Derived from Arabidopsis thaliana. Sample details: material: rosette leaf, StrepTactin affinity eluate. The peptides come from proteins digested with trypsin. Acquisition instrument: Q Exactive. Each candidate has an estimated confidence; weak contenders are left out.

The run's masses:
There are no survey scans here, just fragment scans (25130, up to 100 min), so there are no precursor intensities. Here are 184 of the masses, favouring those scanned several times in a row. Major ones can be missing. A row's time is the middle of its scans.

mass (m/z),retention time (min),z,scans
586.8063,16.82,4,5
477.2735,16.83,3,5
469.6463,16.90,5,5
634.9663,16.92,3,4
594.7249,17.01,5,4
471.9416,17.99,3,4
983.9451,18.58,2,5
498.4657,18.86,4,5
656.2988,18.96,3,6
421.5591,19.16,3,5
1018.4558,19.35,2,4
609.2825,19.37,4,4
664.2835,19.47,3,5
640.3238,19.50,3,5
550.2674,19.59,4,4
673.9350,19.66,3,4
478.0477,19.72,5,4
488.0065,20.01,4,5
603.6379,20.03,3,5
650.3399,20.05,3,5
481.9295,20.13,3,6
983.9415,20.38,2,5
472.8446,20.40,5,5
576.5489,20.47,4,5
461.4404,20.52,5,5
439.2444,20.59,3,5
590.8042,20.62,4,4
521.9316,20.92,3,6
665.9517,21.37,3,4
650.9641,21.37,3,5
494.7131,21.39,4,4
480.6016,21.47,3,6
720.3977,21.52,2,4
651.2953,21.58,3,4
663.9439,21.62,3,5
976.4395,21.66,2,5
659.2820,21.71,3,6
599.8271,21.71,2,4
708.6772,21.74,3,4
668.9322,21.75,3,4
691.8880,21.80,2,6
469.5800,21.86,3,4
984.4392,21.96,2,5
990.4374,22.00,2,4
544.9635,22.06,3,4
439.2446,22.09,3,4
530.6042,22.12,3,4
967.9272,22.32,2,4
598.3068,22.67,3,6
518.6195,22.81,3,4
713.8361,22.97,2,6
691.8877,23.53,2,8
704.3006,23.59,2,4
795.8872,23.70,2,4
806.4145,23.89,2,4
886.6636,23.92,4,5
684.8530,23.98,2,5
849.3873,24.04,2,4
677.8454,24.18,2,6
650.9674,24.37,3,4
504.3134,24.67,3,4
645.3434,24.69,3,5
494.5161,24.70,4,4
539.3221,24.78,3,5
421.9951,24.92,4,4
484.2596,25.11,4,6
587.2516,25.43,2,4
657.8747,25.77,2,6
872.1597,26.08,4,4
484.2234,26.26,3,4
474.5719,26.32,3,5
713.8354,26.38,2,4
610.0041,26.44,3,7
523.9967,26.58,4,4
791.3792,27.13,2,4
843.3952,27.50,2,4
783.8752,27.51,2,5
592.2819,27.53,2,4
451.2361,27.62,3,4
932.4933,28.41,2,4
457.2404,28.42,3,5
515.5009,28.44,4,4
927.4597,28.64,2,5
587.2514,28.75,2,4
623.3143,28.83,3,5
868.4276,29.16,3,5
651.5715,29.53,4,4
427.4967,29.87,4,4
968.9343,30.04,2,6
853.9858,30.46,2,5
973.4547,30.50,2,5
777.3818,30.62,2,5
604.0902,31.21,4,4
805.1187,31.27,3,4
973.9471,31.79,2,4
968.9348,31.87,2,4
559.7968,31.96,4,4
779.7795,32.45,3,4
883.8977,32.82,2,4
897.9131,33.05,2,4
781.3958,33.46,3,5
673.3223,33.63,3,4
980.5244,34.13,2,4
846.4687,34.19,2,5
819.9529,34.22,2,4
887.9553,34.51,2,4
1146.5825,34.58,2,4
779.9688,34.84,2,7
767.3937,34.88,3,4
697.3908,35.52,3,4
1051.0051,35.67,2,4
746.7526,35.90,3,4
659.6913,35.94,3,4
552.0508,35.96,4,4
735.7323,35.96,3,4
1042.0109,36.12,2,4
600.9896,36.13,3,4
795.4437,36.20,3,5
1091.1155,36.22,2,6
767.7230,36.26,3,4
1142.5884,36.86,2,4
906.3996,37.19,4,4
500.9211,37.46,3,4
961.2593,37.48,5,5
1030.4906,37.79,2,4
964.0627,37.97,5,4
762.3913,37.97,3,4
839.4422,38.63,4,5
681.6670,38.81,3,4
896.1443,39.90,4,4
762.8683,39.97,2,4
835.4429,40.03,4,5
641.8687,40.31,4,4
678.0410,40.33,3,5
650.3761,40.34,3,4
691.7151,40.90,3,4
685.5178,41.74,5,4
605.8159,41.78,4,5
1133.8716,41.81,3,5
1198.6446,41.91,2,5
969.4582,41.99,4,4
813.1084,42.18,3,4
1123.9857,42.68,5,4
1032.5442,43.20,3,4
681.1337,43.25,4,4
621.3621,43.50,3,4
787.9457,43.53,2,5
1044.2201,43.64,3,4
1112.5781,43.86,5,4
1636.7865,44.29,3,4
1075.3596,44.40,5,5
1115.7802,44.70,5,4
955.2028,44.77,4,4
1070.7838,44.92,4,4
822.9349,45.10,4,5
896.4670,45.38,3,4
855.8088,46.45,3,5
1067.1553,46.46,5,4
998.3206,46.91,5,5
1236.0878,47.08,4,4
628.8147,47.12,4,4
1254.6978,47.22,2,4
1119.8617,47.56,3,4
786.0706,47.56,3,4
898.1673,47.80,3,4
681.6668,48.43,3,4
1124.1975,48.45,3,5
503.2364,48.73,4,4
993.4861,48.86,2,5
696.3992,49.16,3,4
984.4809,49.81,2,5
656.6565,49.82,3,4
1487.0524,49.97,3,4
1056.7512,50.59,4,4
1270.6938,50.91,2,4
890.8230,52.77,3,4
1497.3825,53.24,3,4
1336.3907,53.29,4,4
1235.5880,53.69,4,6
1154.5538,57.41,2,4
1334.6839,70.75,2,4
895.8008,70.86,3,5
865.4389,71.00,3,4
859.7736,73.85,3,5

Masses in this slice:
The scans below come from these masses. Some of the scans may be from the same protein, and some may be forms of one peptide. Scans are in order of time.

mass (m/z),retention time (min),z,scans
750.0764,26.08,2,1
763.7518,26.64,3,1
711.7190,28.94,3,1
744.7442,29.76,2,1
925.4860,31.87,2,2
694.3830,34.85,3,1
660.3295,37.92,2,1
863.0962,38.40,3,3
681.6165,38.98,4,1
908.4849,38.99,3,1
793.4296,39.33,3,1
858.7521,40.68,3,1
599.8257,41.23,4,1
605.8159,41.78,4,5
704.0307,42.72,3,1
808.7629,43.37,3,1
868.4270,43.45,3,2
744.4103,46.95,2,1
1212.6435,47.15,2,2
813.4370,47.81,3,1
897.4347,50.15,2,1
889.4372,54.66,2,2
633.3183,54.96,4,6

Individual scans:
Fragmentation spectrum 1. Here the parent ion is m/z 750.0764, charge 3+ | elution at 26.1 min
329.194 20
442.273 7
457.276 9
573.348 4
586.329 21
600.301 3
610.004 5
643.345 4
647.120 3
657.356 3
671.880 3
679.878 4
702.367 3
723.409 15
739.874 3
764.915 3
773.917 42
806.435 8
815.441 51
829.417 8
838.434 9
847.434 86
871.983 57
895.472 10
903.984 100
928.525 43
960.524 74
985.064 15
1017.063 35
Explained peaks:
- b4+, 442.273
- y5+, 573.348
- y13++, 679.878
- y14++, 723.409
- y15-H2O++, 764.915
- y15++, 773.917
- y16-CH4SO++, 815.441
- y16-H2O++, 838.434
- y16++, 847.434
- y17-CH4SO++, 871.983
- y17-NH3++, 895.472
- y17++, 903.984
- y18-CH4SO++, 928.525
- y18++, 960.524
- y19-CH4SO++, 985.064
- y19++, 1017.063
Top hit: NTLLIM[Oxidation]TSNVGSSVIEKGGRR, probability 90%

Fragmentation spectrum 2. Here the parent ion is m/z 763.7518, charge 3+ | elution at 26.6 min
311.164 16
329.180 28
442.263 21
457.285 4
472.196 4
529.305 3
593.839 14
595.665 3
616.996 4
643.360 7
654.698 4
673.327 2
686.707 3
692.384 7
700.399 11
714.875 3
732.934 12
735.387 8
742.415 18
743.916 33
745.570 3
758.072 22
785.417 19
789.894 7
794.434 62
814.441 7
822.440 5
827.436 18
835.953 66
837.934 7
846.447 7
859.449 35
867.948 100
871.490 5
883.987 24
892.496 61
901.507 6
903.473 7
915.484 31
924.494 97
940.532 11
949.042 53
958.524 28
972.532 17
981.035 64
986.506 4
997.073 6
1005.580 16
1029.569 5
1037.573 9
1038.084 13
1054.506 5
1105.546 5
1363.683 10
Explained peaks:
- b3+, 329.180
- b4+, 442.263
- y14-NH3++, 714.875
- parent-NH3+++, 758.072
- b7-NH3+, 827.436
- y16-NH3++, 859.449
- y16++, 867.948
- y17-H2O++, 915.484
- y17++, 924.494
- y18-NH3++, 972.532
- y18++, 981.035
- y19++, 1037.573
- y19++ isotope, 1038.084
Top hit: NTLLIM[Carbamidomethyl]TSNVGSSVIEKGGRR, probability 15% / NTLLIMTSNVGSSVIEK[Carbamidomethyl]GGRR, probability 15% / NTLLIMTSNVGSSVIE[Carbamidomethyl]KGGRR, probability 5%

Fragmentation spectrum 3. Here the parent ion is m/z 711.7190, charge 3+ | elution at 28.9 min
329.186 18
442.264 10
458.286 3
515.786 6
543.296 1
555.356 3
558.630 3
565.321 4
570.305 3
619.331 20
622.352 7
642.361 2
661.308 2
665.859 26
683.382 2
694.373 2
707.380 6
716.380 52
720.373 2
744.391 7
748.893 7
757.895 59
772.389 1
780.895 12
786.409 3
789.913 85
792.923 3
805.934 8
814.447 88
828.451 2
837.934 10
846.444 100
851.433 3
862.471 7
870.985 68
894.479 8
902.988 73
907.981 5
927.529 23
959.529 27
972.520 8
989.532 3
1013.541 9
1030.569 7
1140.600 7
Explained peaks:
- b3+, 329.186
- b4+, 442.264
- b5+, 555.356
- y6-NH3+, 642.361
- y15-H2O++, 780.895
- y15++, 789.913
- y8-NH3+, 828.451
- y16-NH3++, 837.934
- y16++, 846.444
- y17-NH3++, 894.479
- y17++, 902.988
- y18++, 959.529
- y10-NH3+, 972.520
- y10+, 989.532
Top hit: NTLLIM[Carbamidomethyl]TSNVGSSVIEKGGR, probability 35%

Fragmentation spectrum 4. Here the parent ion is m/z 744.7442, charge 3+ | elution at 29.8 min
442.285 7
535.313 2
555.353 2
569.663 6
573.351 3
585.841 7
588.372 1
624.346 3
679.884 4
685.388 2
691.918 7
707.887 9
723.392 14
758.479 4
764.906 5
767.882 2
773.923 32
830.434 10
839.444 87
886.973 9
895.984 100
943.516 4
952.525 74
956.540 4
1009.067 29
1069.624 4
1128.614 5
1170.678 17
Against scan 1, the neutral mass is about 16.00 Da lighter. The peaks in common include scan 1's y5+, y13++, y14++ and y15++. Shifted by that mass, divided by the ion's charge: that scan's y16++ to 839.444, y17++ to 895.984, y18++ to 952.525, y19++ to 1009.067.
Explained peaks:
- b5+, 555.353
- y5+, 573.351
- y13++, 679.884
- y14++, 723.392
- y15-H2O++, 764.906
- y15++, 773.923
- y16-H2O++, 830.434
- y16++, 839.444
- y17-H2O++, 886.973
- y17++, 895.984
- y18-H2O++, 943.516
- y18++, 952.525
- y19++, 1009.067
- y11-NH3+, 1128.614
Top hit: NTLLIMTSNVGSSVIEKGGRR, probability 90%

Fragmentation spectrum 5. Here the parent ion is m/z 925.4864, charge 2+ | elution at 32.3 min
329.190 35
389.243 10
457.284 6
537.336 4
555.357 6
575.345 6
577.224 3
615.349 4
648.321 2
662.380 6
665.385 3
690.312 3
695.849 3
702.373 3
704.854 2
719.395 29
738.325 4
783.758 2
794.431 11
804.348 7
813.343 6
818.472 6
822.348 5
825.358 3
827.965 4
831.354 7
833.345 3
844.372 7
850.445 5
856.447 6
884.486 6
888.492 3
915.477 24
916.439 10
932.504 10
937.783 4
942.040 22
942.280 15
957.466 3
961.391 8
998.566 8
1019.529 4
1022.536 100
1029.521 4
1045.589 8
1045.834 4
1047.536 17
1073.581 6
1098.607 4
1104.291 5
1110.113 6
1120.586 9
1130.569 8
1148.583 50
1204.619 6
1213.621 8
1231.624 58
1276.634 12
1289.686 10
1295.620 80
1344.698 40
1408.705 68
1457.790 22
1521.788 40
Relative to scan 4, the neutral mass is about 382.25 Da lighter. Shared peaks include that scan's b5+. Moved by the same mass, divided by the ion's charge: that scan's y16++ to 648.321 (y12++ here), y17++ to 704.854 (y13++ here).
Explained peaks:
- y3+, 389.243
- b5-H2O+, 537.336
- b5+, 555.357
- y5+, 575.345
- y12++, 648.321
- y6+, 662.380
- y13-H2O++, 695.849
- b6+, 702.373
- y13++, 704.854
- y7+, 719.395
- y8+, 818.472
- y9-NH3+, 915.477
- y9+, 932.504
- y10-H2O+, 1029.521
- y10+, 1047.536
- y11-H2O+, 1130.569
- y11+, 1148.583
- y12-CH4SO+, 1231.624
- y12+, 1295.620
- y13-CH4SO+, 1344.698
- y13+, 1408.705
- y14-CH4SO+, 1457.790
- y14+, 1521.788
Top hit: NTLLIM[Oxidation]TS[Formyl]NVGSSVIEK, probability 90%

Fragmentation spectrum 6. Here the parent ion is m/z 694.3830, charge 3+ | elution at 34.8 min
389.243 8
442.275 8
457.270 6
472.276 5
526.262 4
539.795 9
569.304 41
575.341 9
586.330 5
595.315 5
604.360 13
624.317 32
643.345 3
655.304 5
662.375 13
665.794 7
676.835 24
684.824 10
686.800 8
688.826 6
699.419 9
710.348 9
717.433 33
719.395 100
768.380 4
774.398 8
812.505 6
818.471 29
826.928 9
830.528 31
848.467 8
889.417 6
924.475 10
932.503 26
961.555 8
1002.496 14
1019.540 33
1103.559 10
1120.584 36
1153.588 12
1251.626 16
Against scan 5, this peptide measures about 231.17 Da heavier. The peaks in common include that scan's y3+, y5+, y6+, y7+, y8+ and y9+.
Explained peaks:
- y3+, 389.243
- b8-H2O++, 472.276
- y5+, 575.341
- b5-H2O+, 586.330
- y6+, 662.375
- b6-H2O+, 699.419
- b6+, 717.433
- y7+, 719.395
- b7-H2O+, 812.505
- y8+, 818.471
- b7+, 830.528
- y9+, 932.503
- b8+, 961.555
- y10+, 1019.540
- y11-NH3+, 1103.559
- y11+, 1120.584
- y12+, 1251.626
Top hit: FKNTLLIMTSNVGSSVIEK, probability 99%

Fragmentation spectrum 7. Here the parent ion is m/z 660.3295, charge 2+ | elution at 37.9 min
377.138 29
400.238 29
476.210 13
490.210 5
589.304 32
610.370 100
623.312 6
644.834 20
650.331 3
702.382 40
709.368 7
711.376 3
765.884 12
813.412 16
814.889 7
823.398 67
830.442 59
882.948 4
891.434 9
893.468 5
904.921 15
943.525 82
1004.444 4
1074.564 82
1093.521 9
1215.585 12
Explained peaks:
- b3+, 377.138
- y4+, 476.210
- b4+, 490.210
- y5+, 589.304
- y6+, 702.382
- y7-NH3+, 813.412
- y7+, 830.442
- y8+, 943.525
- y9+, 1074.564
Top hit: NMMLQILEDGR, probability 99%

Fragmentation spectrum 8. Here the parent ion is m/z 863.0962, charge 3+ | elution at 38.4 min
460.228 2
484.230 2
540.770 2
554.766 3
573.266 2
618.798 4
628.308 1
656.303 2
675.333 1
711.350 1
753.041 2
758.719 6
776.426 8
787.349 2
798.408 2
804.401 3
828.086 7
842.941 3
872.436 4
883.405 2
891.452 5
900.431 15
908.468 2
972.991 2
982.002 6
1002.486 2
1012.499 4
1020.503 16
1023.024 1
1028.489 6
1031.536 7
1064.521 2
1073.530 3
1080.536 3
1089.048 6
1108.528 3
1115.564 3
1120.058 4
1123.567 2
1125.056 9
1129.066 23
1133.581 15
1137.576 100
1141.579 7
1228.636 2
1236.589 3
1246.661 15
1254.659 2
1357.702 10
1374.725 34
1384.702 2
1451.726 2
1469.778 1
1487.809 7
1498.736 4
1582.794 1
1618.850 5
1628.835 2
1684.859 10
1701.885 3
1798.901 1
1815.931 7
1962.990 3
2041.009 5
Explained peaks:
- int. PDVFN, 573.266
- y7+, 776.426
- y8+, 891.452
- y9-H2O+, 1002.486
- y9+, 1020.503
- y10-H2O+, 1115.564
- b19++, 1120.058
- y10+, 1133.581
- y11+, 1246.661
- y12-NH3+, 1357.702
- y12+, 1374.725
- y13+, 1487.809
- y14+, 1618.850
Top hit: [Carbamidomethyl]-AHPDVFNMMLQILEDGRLTDSK, probability 20% / AHPDVFNM[Carbamidomethyl]MLQILEDGRLTDSK, probability 10% / AHPD[Carbamidomethyl]VFNMMLQILEDGRLTDSK, probability 5%

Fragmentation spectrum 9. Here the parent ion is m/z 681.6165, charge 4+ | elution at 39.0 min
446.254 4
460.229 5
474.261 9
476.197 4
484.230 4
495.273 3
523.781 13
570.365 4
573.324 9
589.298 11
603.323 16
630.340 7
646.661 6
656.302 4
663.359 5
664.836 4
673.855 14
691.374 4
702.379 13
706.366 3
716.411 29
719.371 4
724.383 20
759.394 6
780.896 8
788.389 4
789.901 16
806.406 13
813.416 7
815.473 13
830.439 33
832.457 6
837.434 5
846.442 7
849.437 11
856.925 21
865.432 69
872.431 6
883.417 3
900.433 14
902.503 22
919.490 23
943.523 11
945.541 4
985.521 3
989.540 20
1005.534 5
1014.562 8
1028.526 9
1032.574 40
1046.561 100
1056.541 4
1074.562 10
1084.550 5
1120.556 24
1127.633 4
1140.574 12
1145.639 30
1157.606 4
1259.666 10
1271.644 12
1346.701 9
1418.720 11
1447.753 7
Explained peaks:
- y9++, 495.273
- y10++, 523.781
- y5+, 603.323
- y12++, 630.340
- y13++, 673.855
- y6+, 716.411
- y14++, 724.383
- b7-H2O+, 788.389
- b7+, 806.406
- y7+, 815.473
- b15-H2O++, 830.439
- y16-H2O++, 837.434
- y16++, 846.442
- y8+, 902.503
- b8+, 919.490
- y9+, 989.540
- b9-H2O+, 1014.562
- b9+, 1032.574
- y10+, 1046.561
- y12+, 1259.666
- y13+, 1346.701
- y14+, 1447.753
Top hit: TVDFKNTLLIMTSNVGSSVIEK[Carbamidomethyl]GGR, probability 50% / TVDFKNTLLIMTSNVGSSVIE[Carbamidomethyl]KGGR, probability 20%

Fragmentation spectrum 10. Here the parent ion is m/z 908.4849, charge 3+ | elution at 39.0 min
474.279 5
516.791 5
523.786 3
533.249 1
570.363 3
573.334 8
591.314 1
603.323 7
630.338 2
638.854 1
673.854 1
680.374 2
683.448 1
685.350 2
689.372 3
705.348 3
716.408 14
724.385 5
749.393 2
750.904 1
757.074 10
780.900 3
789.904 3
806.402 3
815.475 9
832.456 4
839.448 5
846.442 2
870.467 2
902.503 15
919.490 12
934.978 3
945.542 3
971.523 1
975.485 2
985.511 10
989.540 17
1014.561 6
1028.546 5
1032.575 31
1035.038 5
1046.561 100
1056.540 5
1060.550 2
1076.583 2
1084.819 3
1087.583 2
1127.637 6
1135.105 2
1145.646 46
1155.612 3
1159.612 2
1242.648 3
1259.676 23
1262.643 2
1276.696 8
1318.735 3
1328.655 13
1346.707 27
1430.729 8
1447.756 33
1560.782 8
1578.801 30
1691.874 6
Explained peaks:
- y4+, 474.279
- b9++, 516.791
- y10++, 523.786
- b10++, 573.334
- b5+, 591.314
- y5+, 603.323
- y12++, 630.338
- b11++, 638.854
- y13++, 673.854
- b12-H2O++, 680.374
- b12++, 689.372
- b6+, 705.348
- y6+, 716.408
- y14++, 724.385
- b14-H2O++, 780.900
- b14++, 789.904
- b7+, 806.402
- y7+, 815.475
- b15++, 839.448
- y16++, 846.442
- y8+, 902.503
- b8+, 919.490
- y9-H2O+, 971.523
- y9+, 989.540
- b9-H2O+, 1014.561
- y10-H2O+, 1028.546
- b9+, 1032.575
- y10+, 1046.561
- b10-H2O+, 1127.637
- b10+, 1145.646
- y12-NH3+, 1242.648
- y12+, 1259.676
- b11+, 1276.696
- y13+, 1346.707
- y14-NH3+, 1430.729
- y14+, 1447.756
- b14+, 1578.801
- y16+, 1691.874
Top hit: TVDFKNTLLIMTSNVGSSVIEK[Carbamidomethyl]GGR, probability 70%

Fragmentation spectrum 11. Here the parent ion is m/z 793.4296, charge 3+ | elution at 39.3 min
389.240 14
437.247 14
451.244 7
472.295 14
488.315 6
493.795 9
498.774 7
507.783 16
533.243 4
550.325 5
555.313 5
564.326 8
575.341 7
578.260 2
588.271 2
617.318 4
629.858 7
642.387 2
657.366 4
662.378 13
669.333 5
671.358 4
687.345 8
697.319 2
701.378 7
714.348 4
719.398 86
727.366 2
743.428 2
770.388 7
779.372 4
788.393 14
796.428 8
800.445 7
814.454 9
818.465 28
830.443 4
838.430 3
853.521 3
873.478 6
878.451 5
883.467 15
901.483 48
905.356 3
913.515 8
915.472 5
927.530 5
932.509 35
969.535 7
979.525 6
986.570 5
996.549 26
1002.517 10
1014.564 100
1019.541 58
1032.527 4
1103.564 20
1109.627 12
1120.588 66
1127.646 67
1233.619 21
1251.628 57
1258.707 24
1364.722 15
Against scan 6, this peptide measures about 297.14 Da heavier. Shared peaks include scan 6's y5+, y6+, y7+, y8+, y9+, y10+, y11+ and y12+. Shifted by that mass: that scan's b6+ to 1014.564 (b9+ here), b7+ to 1127.646 (b10+ here), b8+ to 1258.707 (b11+ here).
Explained peaks:
- y3+, 389.240
- b8++, 451.244
- y4+, 488.315
- b9-H2O++, 498.774
- b9++, 507.783
- b10++, 564.326
- y5+, 575.341
- y12-H2O++, 617.318
- b11++, 629.858
- y6+, 662.378
- b6-H2O+, 669.333
- b12-H2O++, 671.358
- b6+, 687.345
- y7-H2O+, 701.378
- y7+, 719.398
- b7-H2O+, 770.388
- b7+, 788.393
- y8-H2O+, 800.445
- y8+, 818.465
- b15++, 830.443
- b8-H2O+, 883.467
- b8+, 901.483
- y9-NH3+, 915.472
- y9+, 932.509
- a9+, 986.570
- b9-H2O+, 996.549
- y10-NH3+, 1002.517
- b9+, 1014.564
- y10+, 1019.541
- y11-NH3+, 1103.564
- b10-H2O+, 1109.627
- y11+, 1120.588
- b10+, 1127.646
- y12-H2O+, 1233.619
- y12+, 1251.628
- b11+, 1258.707
- y13+, 1364.722
Top hit: TVD[Dehydrated]FKNTLLIMTSNVGSSVIEK, probability 60% / T[Dehydrated]VDFKNTLLIMTSNVGSSVIEK, probability 25%

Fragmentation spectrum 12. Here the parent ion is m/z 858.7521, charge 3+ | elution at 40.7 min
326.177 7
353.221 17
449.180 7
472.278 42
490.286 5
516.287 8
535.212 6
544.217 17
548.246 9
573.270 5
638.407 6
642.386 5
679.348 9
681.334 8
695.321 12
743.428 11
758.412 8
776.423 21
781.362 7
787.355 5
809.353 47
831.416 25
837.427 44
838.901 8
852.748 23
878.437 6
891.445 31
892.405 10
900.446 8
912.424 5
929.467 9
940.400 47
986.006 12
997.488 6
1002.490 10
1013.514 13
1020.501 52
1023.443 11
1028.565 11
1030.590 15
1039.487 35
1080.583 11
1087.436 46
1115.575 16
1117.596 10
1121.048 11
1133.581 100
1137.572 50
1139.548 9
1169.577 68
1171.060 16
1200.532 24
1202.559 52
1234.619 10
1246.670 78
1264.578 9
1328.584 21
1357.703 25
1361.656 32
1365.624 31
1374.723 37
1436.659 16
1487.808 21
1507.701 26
Explained peaks:
- b4+, 449.180
- b9-H2O++, 535.212
- b9++, 544.217
- b5+, 548.246
- int. PDVFN, 573.270
- y12-NH3++, 679.348
- b6+, 695.321
- y7-H2O+, 758.412
- y7+, 776.423
- a7+, 781.362
- b7+, 809.353
- parent-H2O+++, 852.748
- y8+, 891.445
- b8+, 940.400
- y9-H2O+, 1002.490
- y9+, 1020.501
- b9-CH4SO+, 1023.443
- b9+, 1087.436
- y10-H2O+, 1115.575
- y19++, 1121.048
- y10+, 1133.581
- y20-CH4SO++, 1137.572
- y20++, 1169.577
- b20++, 1171.060
- b10+, 1200.532
- y11+, 1246.670
- b11-CH4SO+, 1264.578
- b11+, 1328.584
- y12-NH3+, 1357.703
- y12+, 1374.723
- y13+, 1487.808
Top hit: [Formyl]-AHPDVFNMM[Oxidation]LQILEDGRLTDSK, probability 75%

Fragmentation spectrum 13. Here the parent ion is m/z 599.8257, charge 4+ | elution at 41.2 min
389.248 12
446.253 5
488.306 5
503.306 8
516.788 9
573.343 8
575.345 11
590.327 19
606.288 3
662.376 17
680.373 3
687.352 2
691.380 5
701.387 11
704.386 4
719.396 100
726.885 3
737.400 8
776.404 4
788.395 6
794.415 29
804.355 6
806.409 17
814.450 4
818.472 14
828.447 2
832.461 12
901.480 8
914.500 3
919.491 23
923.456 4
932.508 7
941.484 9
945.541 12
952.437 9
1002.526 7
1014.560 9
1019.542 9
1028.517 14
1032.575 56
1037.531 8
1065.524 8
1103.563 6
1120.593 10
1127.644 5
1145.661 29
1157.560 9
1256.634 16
Relative to scan 6, the neutral mass is about 315.15 Da heavier. Recurring here: that scan's y5+, y6+, y7+, y8+, y9+, y10+ and y11+. Moved by the same mass: that scan's b6+ to 1032.575 (b9+ here), b7+ to 1145.661 (b10+ here).
Explained peaks:
- y4+, 488.306
- b9++, 516.788
- y5+, 575.345
- y6+, 662.376
- b12-H2O++, 680.373
- b6-H2O+, 687.352
- y7-H2O+, 701.387
- y7+, 719.396
- b7-H2O+, 788.395
- b7+, 806.409
- y8+, 818.472
- b8-H2O+, 901.480
- y9-H2O+, 914.500
- b8+, 919.491
- y9+, 932.508
- b9-H2O+, 1014.560
- y10+, 1019.542
- b9+, 1032.575
- y11-NH3+, 1103.563
- y11+, 1120.593
- b10-H2O+, 1127.644
- b10+, 1145.661
Top hit: TVDFKNTLLIMTSNVGSSVIEK, probability 99%
Another precursor seems to contribute: AYLPVVESFGFSSQLR, 3+, precursor 600.65. Ions: y5+ 590.327, y6+ 737.400, y7+ 794.415, y8+ 941.484, y9+ 1028.517, y10+ 1157.560, y11+ 1256.634

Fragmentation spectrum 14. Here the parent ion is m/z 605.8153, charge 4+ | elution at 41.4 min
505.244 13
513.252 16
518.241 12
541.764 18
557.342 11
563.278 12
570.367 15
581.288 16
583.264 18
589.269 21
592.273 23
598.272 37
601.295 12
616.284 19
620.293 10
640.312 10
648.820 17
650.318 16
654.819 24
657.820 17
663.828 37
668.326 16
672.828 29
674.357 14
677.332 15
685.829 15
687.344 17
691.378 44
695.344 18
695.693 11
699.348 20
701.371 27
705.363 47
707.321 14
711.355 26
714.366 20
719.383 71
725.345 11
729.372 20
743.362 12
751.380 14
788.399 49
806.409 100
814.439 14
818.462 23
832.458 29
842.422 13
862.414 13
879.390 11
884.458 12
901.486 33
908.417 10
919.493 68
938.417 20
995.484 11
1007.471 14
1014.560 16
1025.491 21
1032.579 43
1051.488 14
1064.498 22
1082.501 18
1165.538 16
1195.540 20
Explained peaks:
- int. DFKN, 505.244
- y10-H2O++, 513.252
- y5-H2O+, 581.288
- y6-H2O+, 668.326
- y13-H2O++, 685.829
- b6-H2O+, 687.344
- b6+, 705.363
- y7-H2O+, 725.345
- y7+, 743.362
- y14++, 751.380
- b7-H2O+, 788.399
- b7+, 806.409
- y8+, 842.422
- b8-H2O+, 901.486
- b8+, 919.493
- b9-H2O+, 1014.560
- y10-H2O+, 1025.491
- b9+, 1032.579
Top hit: TVDFKNTLLIMTSNVGSSVIEK + an aluminium ion in place of three protons (+23.958 Da) (site open), probability 40%

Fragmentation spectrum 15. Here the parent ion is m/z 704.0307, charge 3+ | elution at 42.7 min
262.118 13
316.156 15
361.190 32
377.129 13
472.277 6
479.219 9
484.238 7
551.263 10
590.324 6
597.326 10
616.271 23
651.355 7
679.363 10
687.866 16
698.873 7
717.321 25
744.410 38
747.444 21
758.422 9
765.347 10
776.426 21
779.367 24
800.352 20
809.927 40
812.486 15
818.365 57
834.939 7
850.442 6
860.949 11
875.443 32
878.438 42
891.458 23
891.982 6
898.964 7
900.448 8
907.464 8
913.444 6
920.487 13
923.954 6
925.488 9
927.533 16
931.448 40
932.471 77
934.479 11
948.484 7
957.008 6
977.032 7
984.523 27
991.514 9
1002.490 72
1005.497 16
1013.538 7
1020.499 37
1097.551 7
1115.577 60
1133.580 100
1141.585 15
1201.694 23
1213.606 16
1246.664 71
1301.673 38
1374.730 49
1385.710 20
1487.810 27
Explained peaks:
- int. FN, 262.118
- b3+, 361.190
- int. NMM, 377.129
- y12++, 687.866
- y13++, 744.410
- y7-H2O+, 758.422
- y7+, 776.426
- y14++, 809.927
- y15++, 875.443
- y8+, 891.458
- y16-NH3++, 923.954
- y16++, 932.471
- y9-H2O+, 1002.490
- y9+, 1020.499
- y10-H2O+, 1115.577
- y10+, 1133.580
- y11+, 1246.664
- y12+, 1374.730
- y13+, 1487.810
Top hit: VFNMMLQILEDGRLTDSK, probability 99%

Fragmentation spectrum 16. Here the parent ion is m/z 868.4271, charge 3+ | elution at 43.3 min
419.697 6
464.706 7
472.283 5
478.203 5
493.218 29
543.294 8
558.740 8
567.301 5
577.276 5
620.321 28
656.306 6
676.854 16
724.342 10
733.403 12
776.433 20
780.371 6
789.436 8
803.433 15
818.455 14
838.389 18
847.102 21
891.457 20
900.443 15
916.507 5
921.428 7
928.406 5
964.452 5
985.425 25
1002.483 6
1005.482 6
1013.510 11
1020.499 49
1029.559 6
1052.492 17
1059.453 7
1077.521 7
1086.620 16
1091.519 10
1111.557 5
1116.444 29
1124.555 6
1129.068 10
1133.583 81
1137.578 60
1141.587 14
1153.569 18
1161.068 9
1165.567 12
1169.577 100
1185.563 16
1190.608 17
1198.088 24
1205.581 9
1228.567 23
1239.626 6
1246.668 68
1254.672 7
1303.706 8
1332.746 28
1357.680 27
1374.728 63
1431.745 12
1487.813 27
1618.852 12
Explained peaks:
- b7++, 419.697
- b4+, 478.203
- b8++, 493.218
- b9++, 558.740
- y10++, 567.301
- b5+, 577.276
- b6+, 724.342
- y7+, 776.433
- b7+, 838.389
- y8+, 891.457
- b8-CH4SO+, 921.428
- b8+, 985.425
- y9-H2O+, 1002.483
- y17-NH3++, 1005.482
- y9+, 1020.499
- b18++, 1077.521
- y10+, 1133.583
- y20-CH4SO++, 1137.578
- y20-NH3++, 1161.068
- y20++, 1169.577
- b20++, 1185.563
- y11+, 1246.668
- y12+, 1374.728
- y13+, 1487.813
- y14+, 1618.852
Top hit: [Carbamidomethyl]-AHPDVFNM[Oxidation]MLQILEDGRLTDSK, probability 40% / AH[Carbamidomethyl]PDVFNM[Oxidation]MLQILEDGRLTDSK, probability 20% / AHPD[Carbamidomethyl]VFNM[Oxidation]MLQILEDGRLTDSK, probability 10%

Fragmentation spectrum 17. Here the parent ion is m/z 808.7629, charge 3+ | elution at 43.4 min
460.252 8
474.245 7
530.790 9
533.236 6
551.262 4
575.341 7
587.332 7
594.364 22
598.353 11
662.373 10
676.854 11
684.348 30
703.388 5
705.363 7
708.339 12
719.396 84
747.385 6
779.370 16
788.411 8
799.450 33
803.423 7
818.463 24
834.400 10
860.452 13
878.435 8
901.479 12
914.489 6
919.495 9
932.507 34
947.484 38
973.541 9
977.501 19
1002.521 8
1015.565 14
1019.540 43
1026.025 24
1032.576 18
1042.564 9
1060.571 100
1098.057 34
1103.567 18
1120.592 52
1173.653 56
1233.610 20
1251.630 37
Against scan 13, this peptide measures about 27.99 Da heavier. Shared peaks include scan 13's y5+, y6+, y7+, y8+, y9+, y10+ and y11+. Shifted by that mass, divided by the ion's charge: that scan's b7+ to 834.400, b8+ to 947.484, b9+ to 1060.571, b9++ to 530.790, b10+ to 1173.653.
Explained peaks:
- b8++, 474.245
- b9++, 530.790
- y5+, 575.341
- b10++, 587.332
- y6+, 662.373
- b6+, 705.363
- y7+, 719.396
- y8+, 818.463
- b7+, 834.400
- y9-H2O+, 914.489
- a8+, 919.495
- y9+, 932.507
- b8+, 947.484
- y10-NH3+, 1002.521
- y10+, 1019.540
- a9+, 1032.576
- b9-H2O+, 1042.564
- b9+, 1060.571
- y11-NH3+, 1103.567
- y11+, 1120.592
- b10+, 1173.653
- y12-H2O+, 1233.610
- y12+, 1251.630
Top hit: TVDFKNT[Formyl]LLIMTSNVGSSVIEK, probability 50% / [Formyl]-TVDFKNTLLIMTSNVGSSVIEK, probability 20% / T[Formyl]VDFKNTLLIMTSNVGSSVIEK, probability 15%

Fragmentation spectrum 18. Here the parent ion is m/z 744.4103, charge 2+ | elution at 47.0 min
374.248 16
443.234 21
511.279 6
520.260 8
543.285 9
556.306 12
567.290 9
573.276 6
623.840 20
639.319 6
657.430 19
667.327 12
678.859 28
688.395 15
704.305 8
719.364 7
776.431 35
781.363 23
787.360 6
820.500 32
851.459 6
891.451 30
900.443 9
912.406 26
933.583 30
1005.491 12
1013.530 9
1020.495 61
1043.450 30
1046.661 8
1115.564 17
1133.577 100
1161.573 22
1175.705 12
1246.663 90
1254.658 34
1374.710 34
Relative to scan 15, the neutral mass is about 622.26 Da lighter. The peaks in common include scan 15's y7+, y8+, y9+, y10+, y11+ and y12+.
Explained peaks:
- b9-NH3++, 511.279
- y10++, 567.290
- y11++, 623.840
- y12-H2O++, 678.859
- y7+, 776.431
- y8+, 891.451
- y9+, 1020.495
- y10-H2O+, 1115.564
- y10+, 1133.577
- y11+, 1246.663
- b11+, 1254.658
- y12+, 1374.710
Top hit: LQILEDGRLTDSK, probability 99%

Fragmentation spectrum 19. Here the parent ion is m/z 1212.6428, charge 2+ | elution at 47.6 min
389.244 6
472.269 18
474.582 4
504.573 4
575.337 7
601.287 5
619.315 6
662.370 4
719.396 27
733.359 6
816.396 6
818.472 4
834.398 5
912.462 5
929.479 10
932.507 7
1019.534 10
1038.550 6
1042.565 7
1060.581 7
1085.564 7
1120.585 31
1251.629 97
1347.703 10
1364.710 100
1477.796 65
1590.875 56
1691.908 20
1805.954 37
Relative to scan 13, this peptide measures about 28.00 Da heavier. Shared peaks include that scan's y5+, y6+, y7+, y8+, y9+, y10+ and y11+. Shifted by that mass: scan 13's b7+ to 834.398, b9+ to 1060.581.
Explained peaks:
- y3+, 389.244
- y5+, 575.337
- b5-H2O+, 601.287
- b5+, 619.315
- y6+, 662.370
- y7+, 719.396
- b6+, 733.359
- b7-H2O+, 816.396
- y8+, 818.472
- b7+, 834.398
- b8-H2O+, 929.479
- y9+, 932.507
- y10+, 1019.534
- b9-H2O+, 1042.565
- b9+, 1060.581
- y11+, 1120.585
- y12+, 1251.629
- y13-NH3+, 1347.703
- y13+, 1364.710
- y14+, 1477.796
- y15+, 1590.875
- y16+, 1691.908
- y17+, 1805.954
Top hit: TVDFK[Formyl]NTLLIMTSNVGSSVIEK, probability 85%

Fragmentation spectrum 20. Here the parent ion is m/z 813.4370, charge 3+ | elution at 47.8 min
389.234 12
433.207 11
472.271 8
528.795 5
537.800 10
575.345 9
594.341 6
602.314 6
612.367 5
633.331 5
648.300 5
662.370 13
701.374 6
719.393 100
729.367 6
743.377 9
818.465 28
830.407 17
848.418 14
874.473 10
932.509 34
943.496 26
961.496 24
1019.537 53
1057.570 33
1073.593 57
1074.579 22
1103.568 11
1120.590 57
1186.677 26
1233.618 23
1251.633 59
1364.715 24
Compared with scan 13, the neutral mass is about 42.02 Da heavier. The peaks in common include that scan's y5+, y6+, y7+, y8+, y9+, y10+ and y11+. Shifted by that mass, divided by the ion's charge: that scan's b7+ to 848.418, b8+ to 961.496, b9+ to 1074.579, b9++ to 537.800.
Explained peaks:
- y3+, 389.234
- int. DFK[Acetyl], 433.207
- b9-H2O++, 528.795
- b9++, 537.800
- y5+, 575.345
- b10++, 594.341
- b5+, 633.331
- y6+, 662.370
- y7-H2O+, 701.374
- y7+, 719.393
- b6-H2O+, 729.367
- y8+, 818.465
- b7-H2O+, 830.407
- b7+, 848.418
- y9+, 932.509
- b8-H2O+, 943.496
- b8+, 961.496
- y10+, 1019.537
- b9-NH3+, 1057.570
- b9+, 1074.579
- y11-NH3+, 1103.568
- y11+, 1120.590
- y12-H2O+, 1233.618
- y12+, 1251.633
- y13+, 1364.715
Top hit: TVDFK[Acetyl]NTLLIMTSNVGSSVIEK, probability 95%

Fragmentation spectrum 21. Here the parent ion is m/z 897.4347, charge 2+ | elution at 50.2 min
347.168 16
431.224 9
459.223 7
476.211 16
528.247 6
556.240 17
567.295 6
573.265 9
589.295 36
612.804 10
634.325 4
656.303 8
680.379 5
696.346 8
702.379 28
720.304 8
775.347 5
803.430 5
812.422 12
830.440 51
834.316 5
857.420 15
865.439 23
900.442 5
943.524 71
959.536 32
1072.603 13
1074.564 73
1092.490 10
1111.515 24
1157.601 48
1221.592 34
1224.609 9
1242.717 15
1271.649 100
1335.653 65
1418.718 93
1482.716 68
Compared with scan 7, this peptide measures about 474.21 Da heavier. The peaks in common include scan 7's y4+, y5+, y6+, y7+, y8+ and y9+.
Explained peaks:
- y3+, 347.168
- b4+, 459.223
- y4+, 476.211
- b5-NH3+, 556.240
- b5+, 573.265
- y5+, 589.295
- b6-CH4SO+, 656.303
- y6+, 702.379
- b6+, 720.304
- y7-H2O+, 812.422
- y7+, 830.440
- b7-NH3+, 834.316
- parent-CH4SO++, 865.439
- y8+, 943.524
- y9+, 1074.564
- b9+, 1092.490
- y10-CH4SO+, 1157.601
- y10+, 1221.592
- y11-CH4SO+, 1271.649
- y11+, 1335.653
- y12-CH4SO+, 1418.718
- y12+, 1482.716
Top hit: PDVFNM[Oxidation]MLQILEDGR, probability 98%

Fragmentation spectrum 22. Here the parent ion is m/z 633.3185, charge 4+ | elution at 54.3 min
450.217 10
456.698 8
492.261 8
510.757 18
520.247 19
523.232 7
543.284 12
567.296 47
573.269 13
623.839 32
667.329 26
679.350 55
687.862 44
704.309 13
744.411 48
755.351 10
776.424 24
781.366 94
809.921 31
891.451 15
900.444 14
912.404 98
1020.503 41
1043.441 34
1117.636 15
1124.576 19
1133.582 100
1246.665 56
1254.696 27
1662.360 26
Compared with scan 15, the neutral mass is about 420.17 Da heavier. Shared peaks include scan 15's y7+, y8+, y9+, y10+, y11+, y12++, y13++ and y14++. Moved by the same mass: scan 15's b3+ to 781.366 (b7+ here).
Explained peaks:
- y4+, 450.217
- b8++, 456.698
- y9++, 510.757
- b5+, 520.247
- y10++, 567.296
- int. PDVFN, 573.269
- y11++, 623.839
- b6+, 667.329
- y12-NH3++, 679.350
- y12++, 687.862
- int. PDVFNM, 704.309
- y13++, 744.411
- y7+, 776.424
- b7+, 781.366
- y14++, 809.921
- y8+, 891.451
- b8+, 912.404
- y9+, 1020.503
- b9+, 1043.441
- y10+, 1133.582
- y11+, 1246.665
Top hit: AHPDVFNMMLQILEDGRLTDSK, probability 99%

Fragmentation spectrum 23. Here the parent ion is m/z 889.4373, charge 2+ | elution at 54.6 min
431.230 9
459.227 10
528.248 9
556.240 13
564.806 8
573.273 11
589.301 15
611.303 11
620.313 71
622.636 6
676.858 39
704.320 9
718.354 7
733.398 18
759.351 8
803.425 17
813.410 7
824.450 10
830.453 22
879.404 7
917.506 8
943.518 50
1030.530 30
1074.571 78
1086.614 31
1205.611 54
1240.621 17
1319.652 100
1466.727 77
Compared with scan 21, the neutral mass is about 15.99 Da lighter. The peaks in common include scan 21's b4+, b5+, y5+, y7+, y8+ and y9+. Moved by the same mass: scan 21's b6+ to 704.320, y10+ to 1205.611, y11+ to 1319.652, y12+ to 1466.727.
Explained peaks:
- a4+, 431.230
- b4+, 459.227
- b5-NH3+, 556.240
- b5+, 573.273
- y5+, 589.301
- b6+, 704.320
- y7-NH3+, 813.410
- y7+, 830.453
- y8+, 943.518
- y9+, 1074.571
- y10+, 1205.611
- y11+, 1319.652
- y12+, 1466.727
Top hit: PDVFNMMLQILEDGR, probability 99%

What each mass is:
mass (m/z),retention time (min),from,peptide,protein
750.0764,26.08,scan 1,NTLLIM[Oxidation]TSNVGSSVIEKGGRR,CLPC1 (or a close relative)
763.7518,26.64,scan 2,NTLLIM[Carbamidomethyl]TSNVGSSVIEKGGRR (only a guess),"CLPC1 (or a close relative), if the peptide is right"
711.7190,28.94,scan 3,NTLLIM[Carbamidomethyl]TSNVGSSVIEKGGR (only a guess),"CLPC1 (or a close relative), if the peptide is right"
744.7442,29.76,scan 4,NTLLIMTSNVGSSVIEKGGRR,CLPC1 (or a close relative)
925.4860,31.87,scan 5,NTLLIM[Oxidation]TS[Formyl]NVGSSVIEK,CLPC1 (or a close relative)
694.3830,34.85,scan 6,FKNTLLIMTSNVGSSVIEK,CLPC1 (or a close relative)
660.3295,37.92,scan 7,NMMLQILEDGR,CLPC1 (or a close relative)
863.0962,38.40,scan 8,[Carbamidomethyl]-AHPDVFNMMLQILEDGRLTDSK (only a guess),"CLPC1 (or a close relative), if the peptide is right"
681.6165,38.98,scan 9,TVDFKNTLLIMTSNVGSSVIEK[Carbamidomethyl]GGR (uncertain),"CLPC1 (or a close relative), if the peptide is right"
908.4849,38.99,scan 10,TVDFKNTLLIMTSNVGSSVIEK[Carbamidomethyl]GGR (uncertain),"CLPC1 (or a close relative), if the peptide is right"
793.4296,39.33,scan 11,TVD[Dehydrated]FKNTLLIMTSNVGSSVIEK (site uncertain),CLPC1 (or a close relative)
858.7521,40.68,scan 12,[Formyl]-AHPDVFNMM[Oxidation]LQILEDGRLTDSK (uncertain),"CLPC1 (or a close relative), if the peptide is right"
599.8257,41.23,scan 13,TVDFKNTLLIMTSNVGSSVIEK,CLPC1 (or a close relative)
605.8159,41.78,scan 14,TVDFKNTLLIMTSNVGSSVIEK + an aluminium ion in place of three protons (+23.958 Da) (site open) (only a guess),"CLPC1 (or a close relative), if the peptide is right"
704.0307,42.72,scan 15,VFNMMLQILEDGRLTDSK,CLPC1 (or a close relative)
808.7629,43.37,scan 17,TVDFKNT[Formyl]LLIMTSNVGSSVIEK (site uncertain),CLPC1 (or a close relative)
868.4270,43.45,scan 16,[Carbamidomethyl]-AHPDVFNM[Oxidation]MLQILEDGRLTDSK (only a guess),"CLPC1 (or a close relative), if the peptide is right"
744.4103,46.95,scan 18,LQILEDGRLTDSK,CLPC1 (or a close relative)
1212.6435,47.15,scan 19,TVDFK[Formyl]NTLLIMTSNVGSSVIEK,CLPC1 (or a close relative)
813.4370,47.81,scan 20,TVDFK[Acetyl]NTLLIMTSNVGSSVIEK,CLPC1 (or a close relative)
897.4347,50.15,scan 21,PDVFNM[Oxidation]MLQILEDGR,CLPC1 (or a close relative)
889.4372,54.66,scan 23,PDVFNMMLQILEDGR,CLPC1 (or a close relative)
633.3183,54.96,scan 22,AHPDVFNMMLQILEDGRLTDSK,CLPC1 (or a close relative)

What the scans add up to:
- Scans 1, 4, 5, 6, 7, 11, 13, 15, 17, 18, 19, 20, 21, 22 and 23: 9 peptides of Chaperone protein ClpC1, chloroplastic (CLPC1, Q9FI56). These scans cover residues 722-743 and 746-771 of its 929 residues. Each could also come from a close relative. Scans 2, 3, 8, 9, 10, 12, 14 and 16 may belong here too.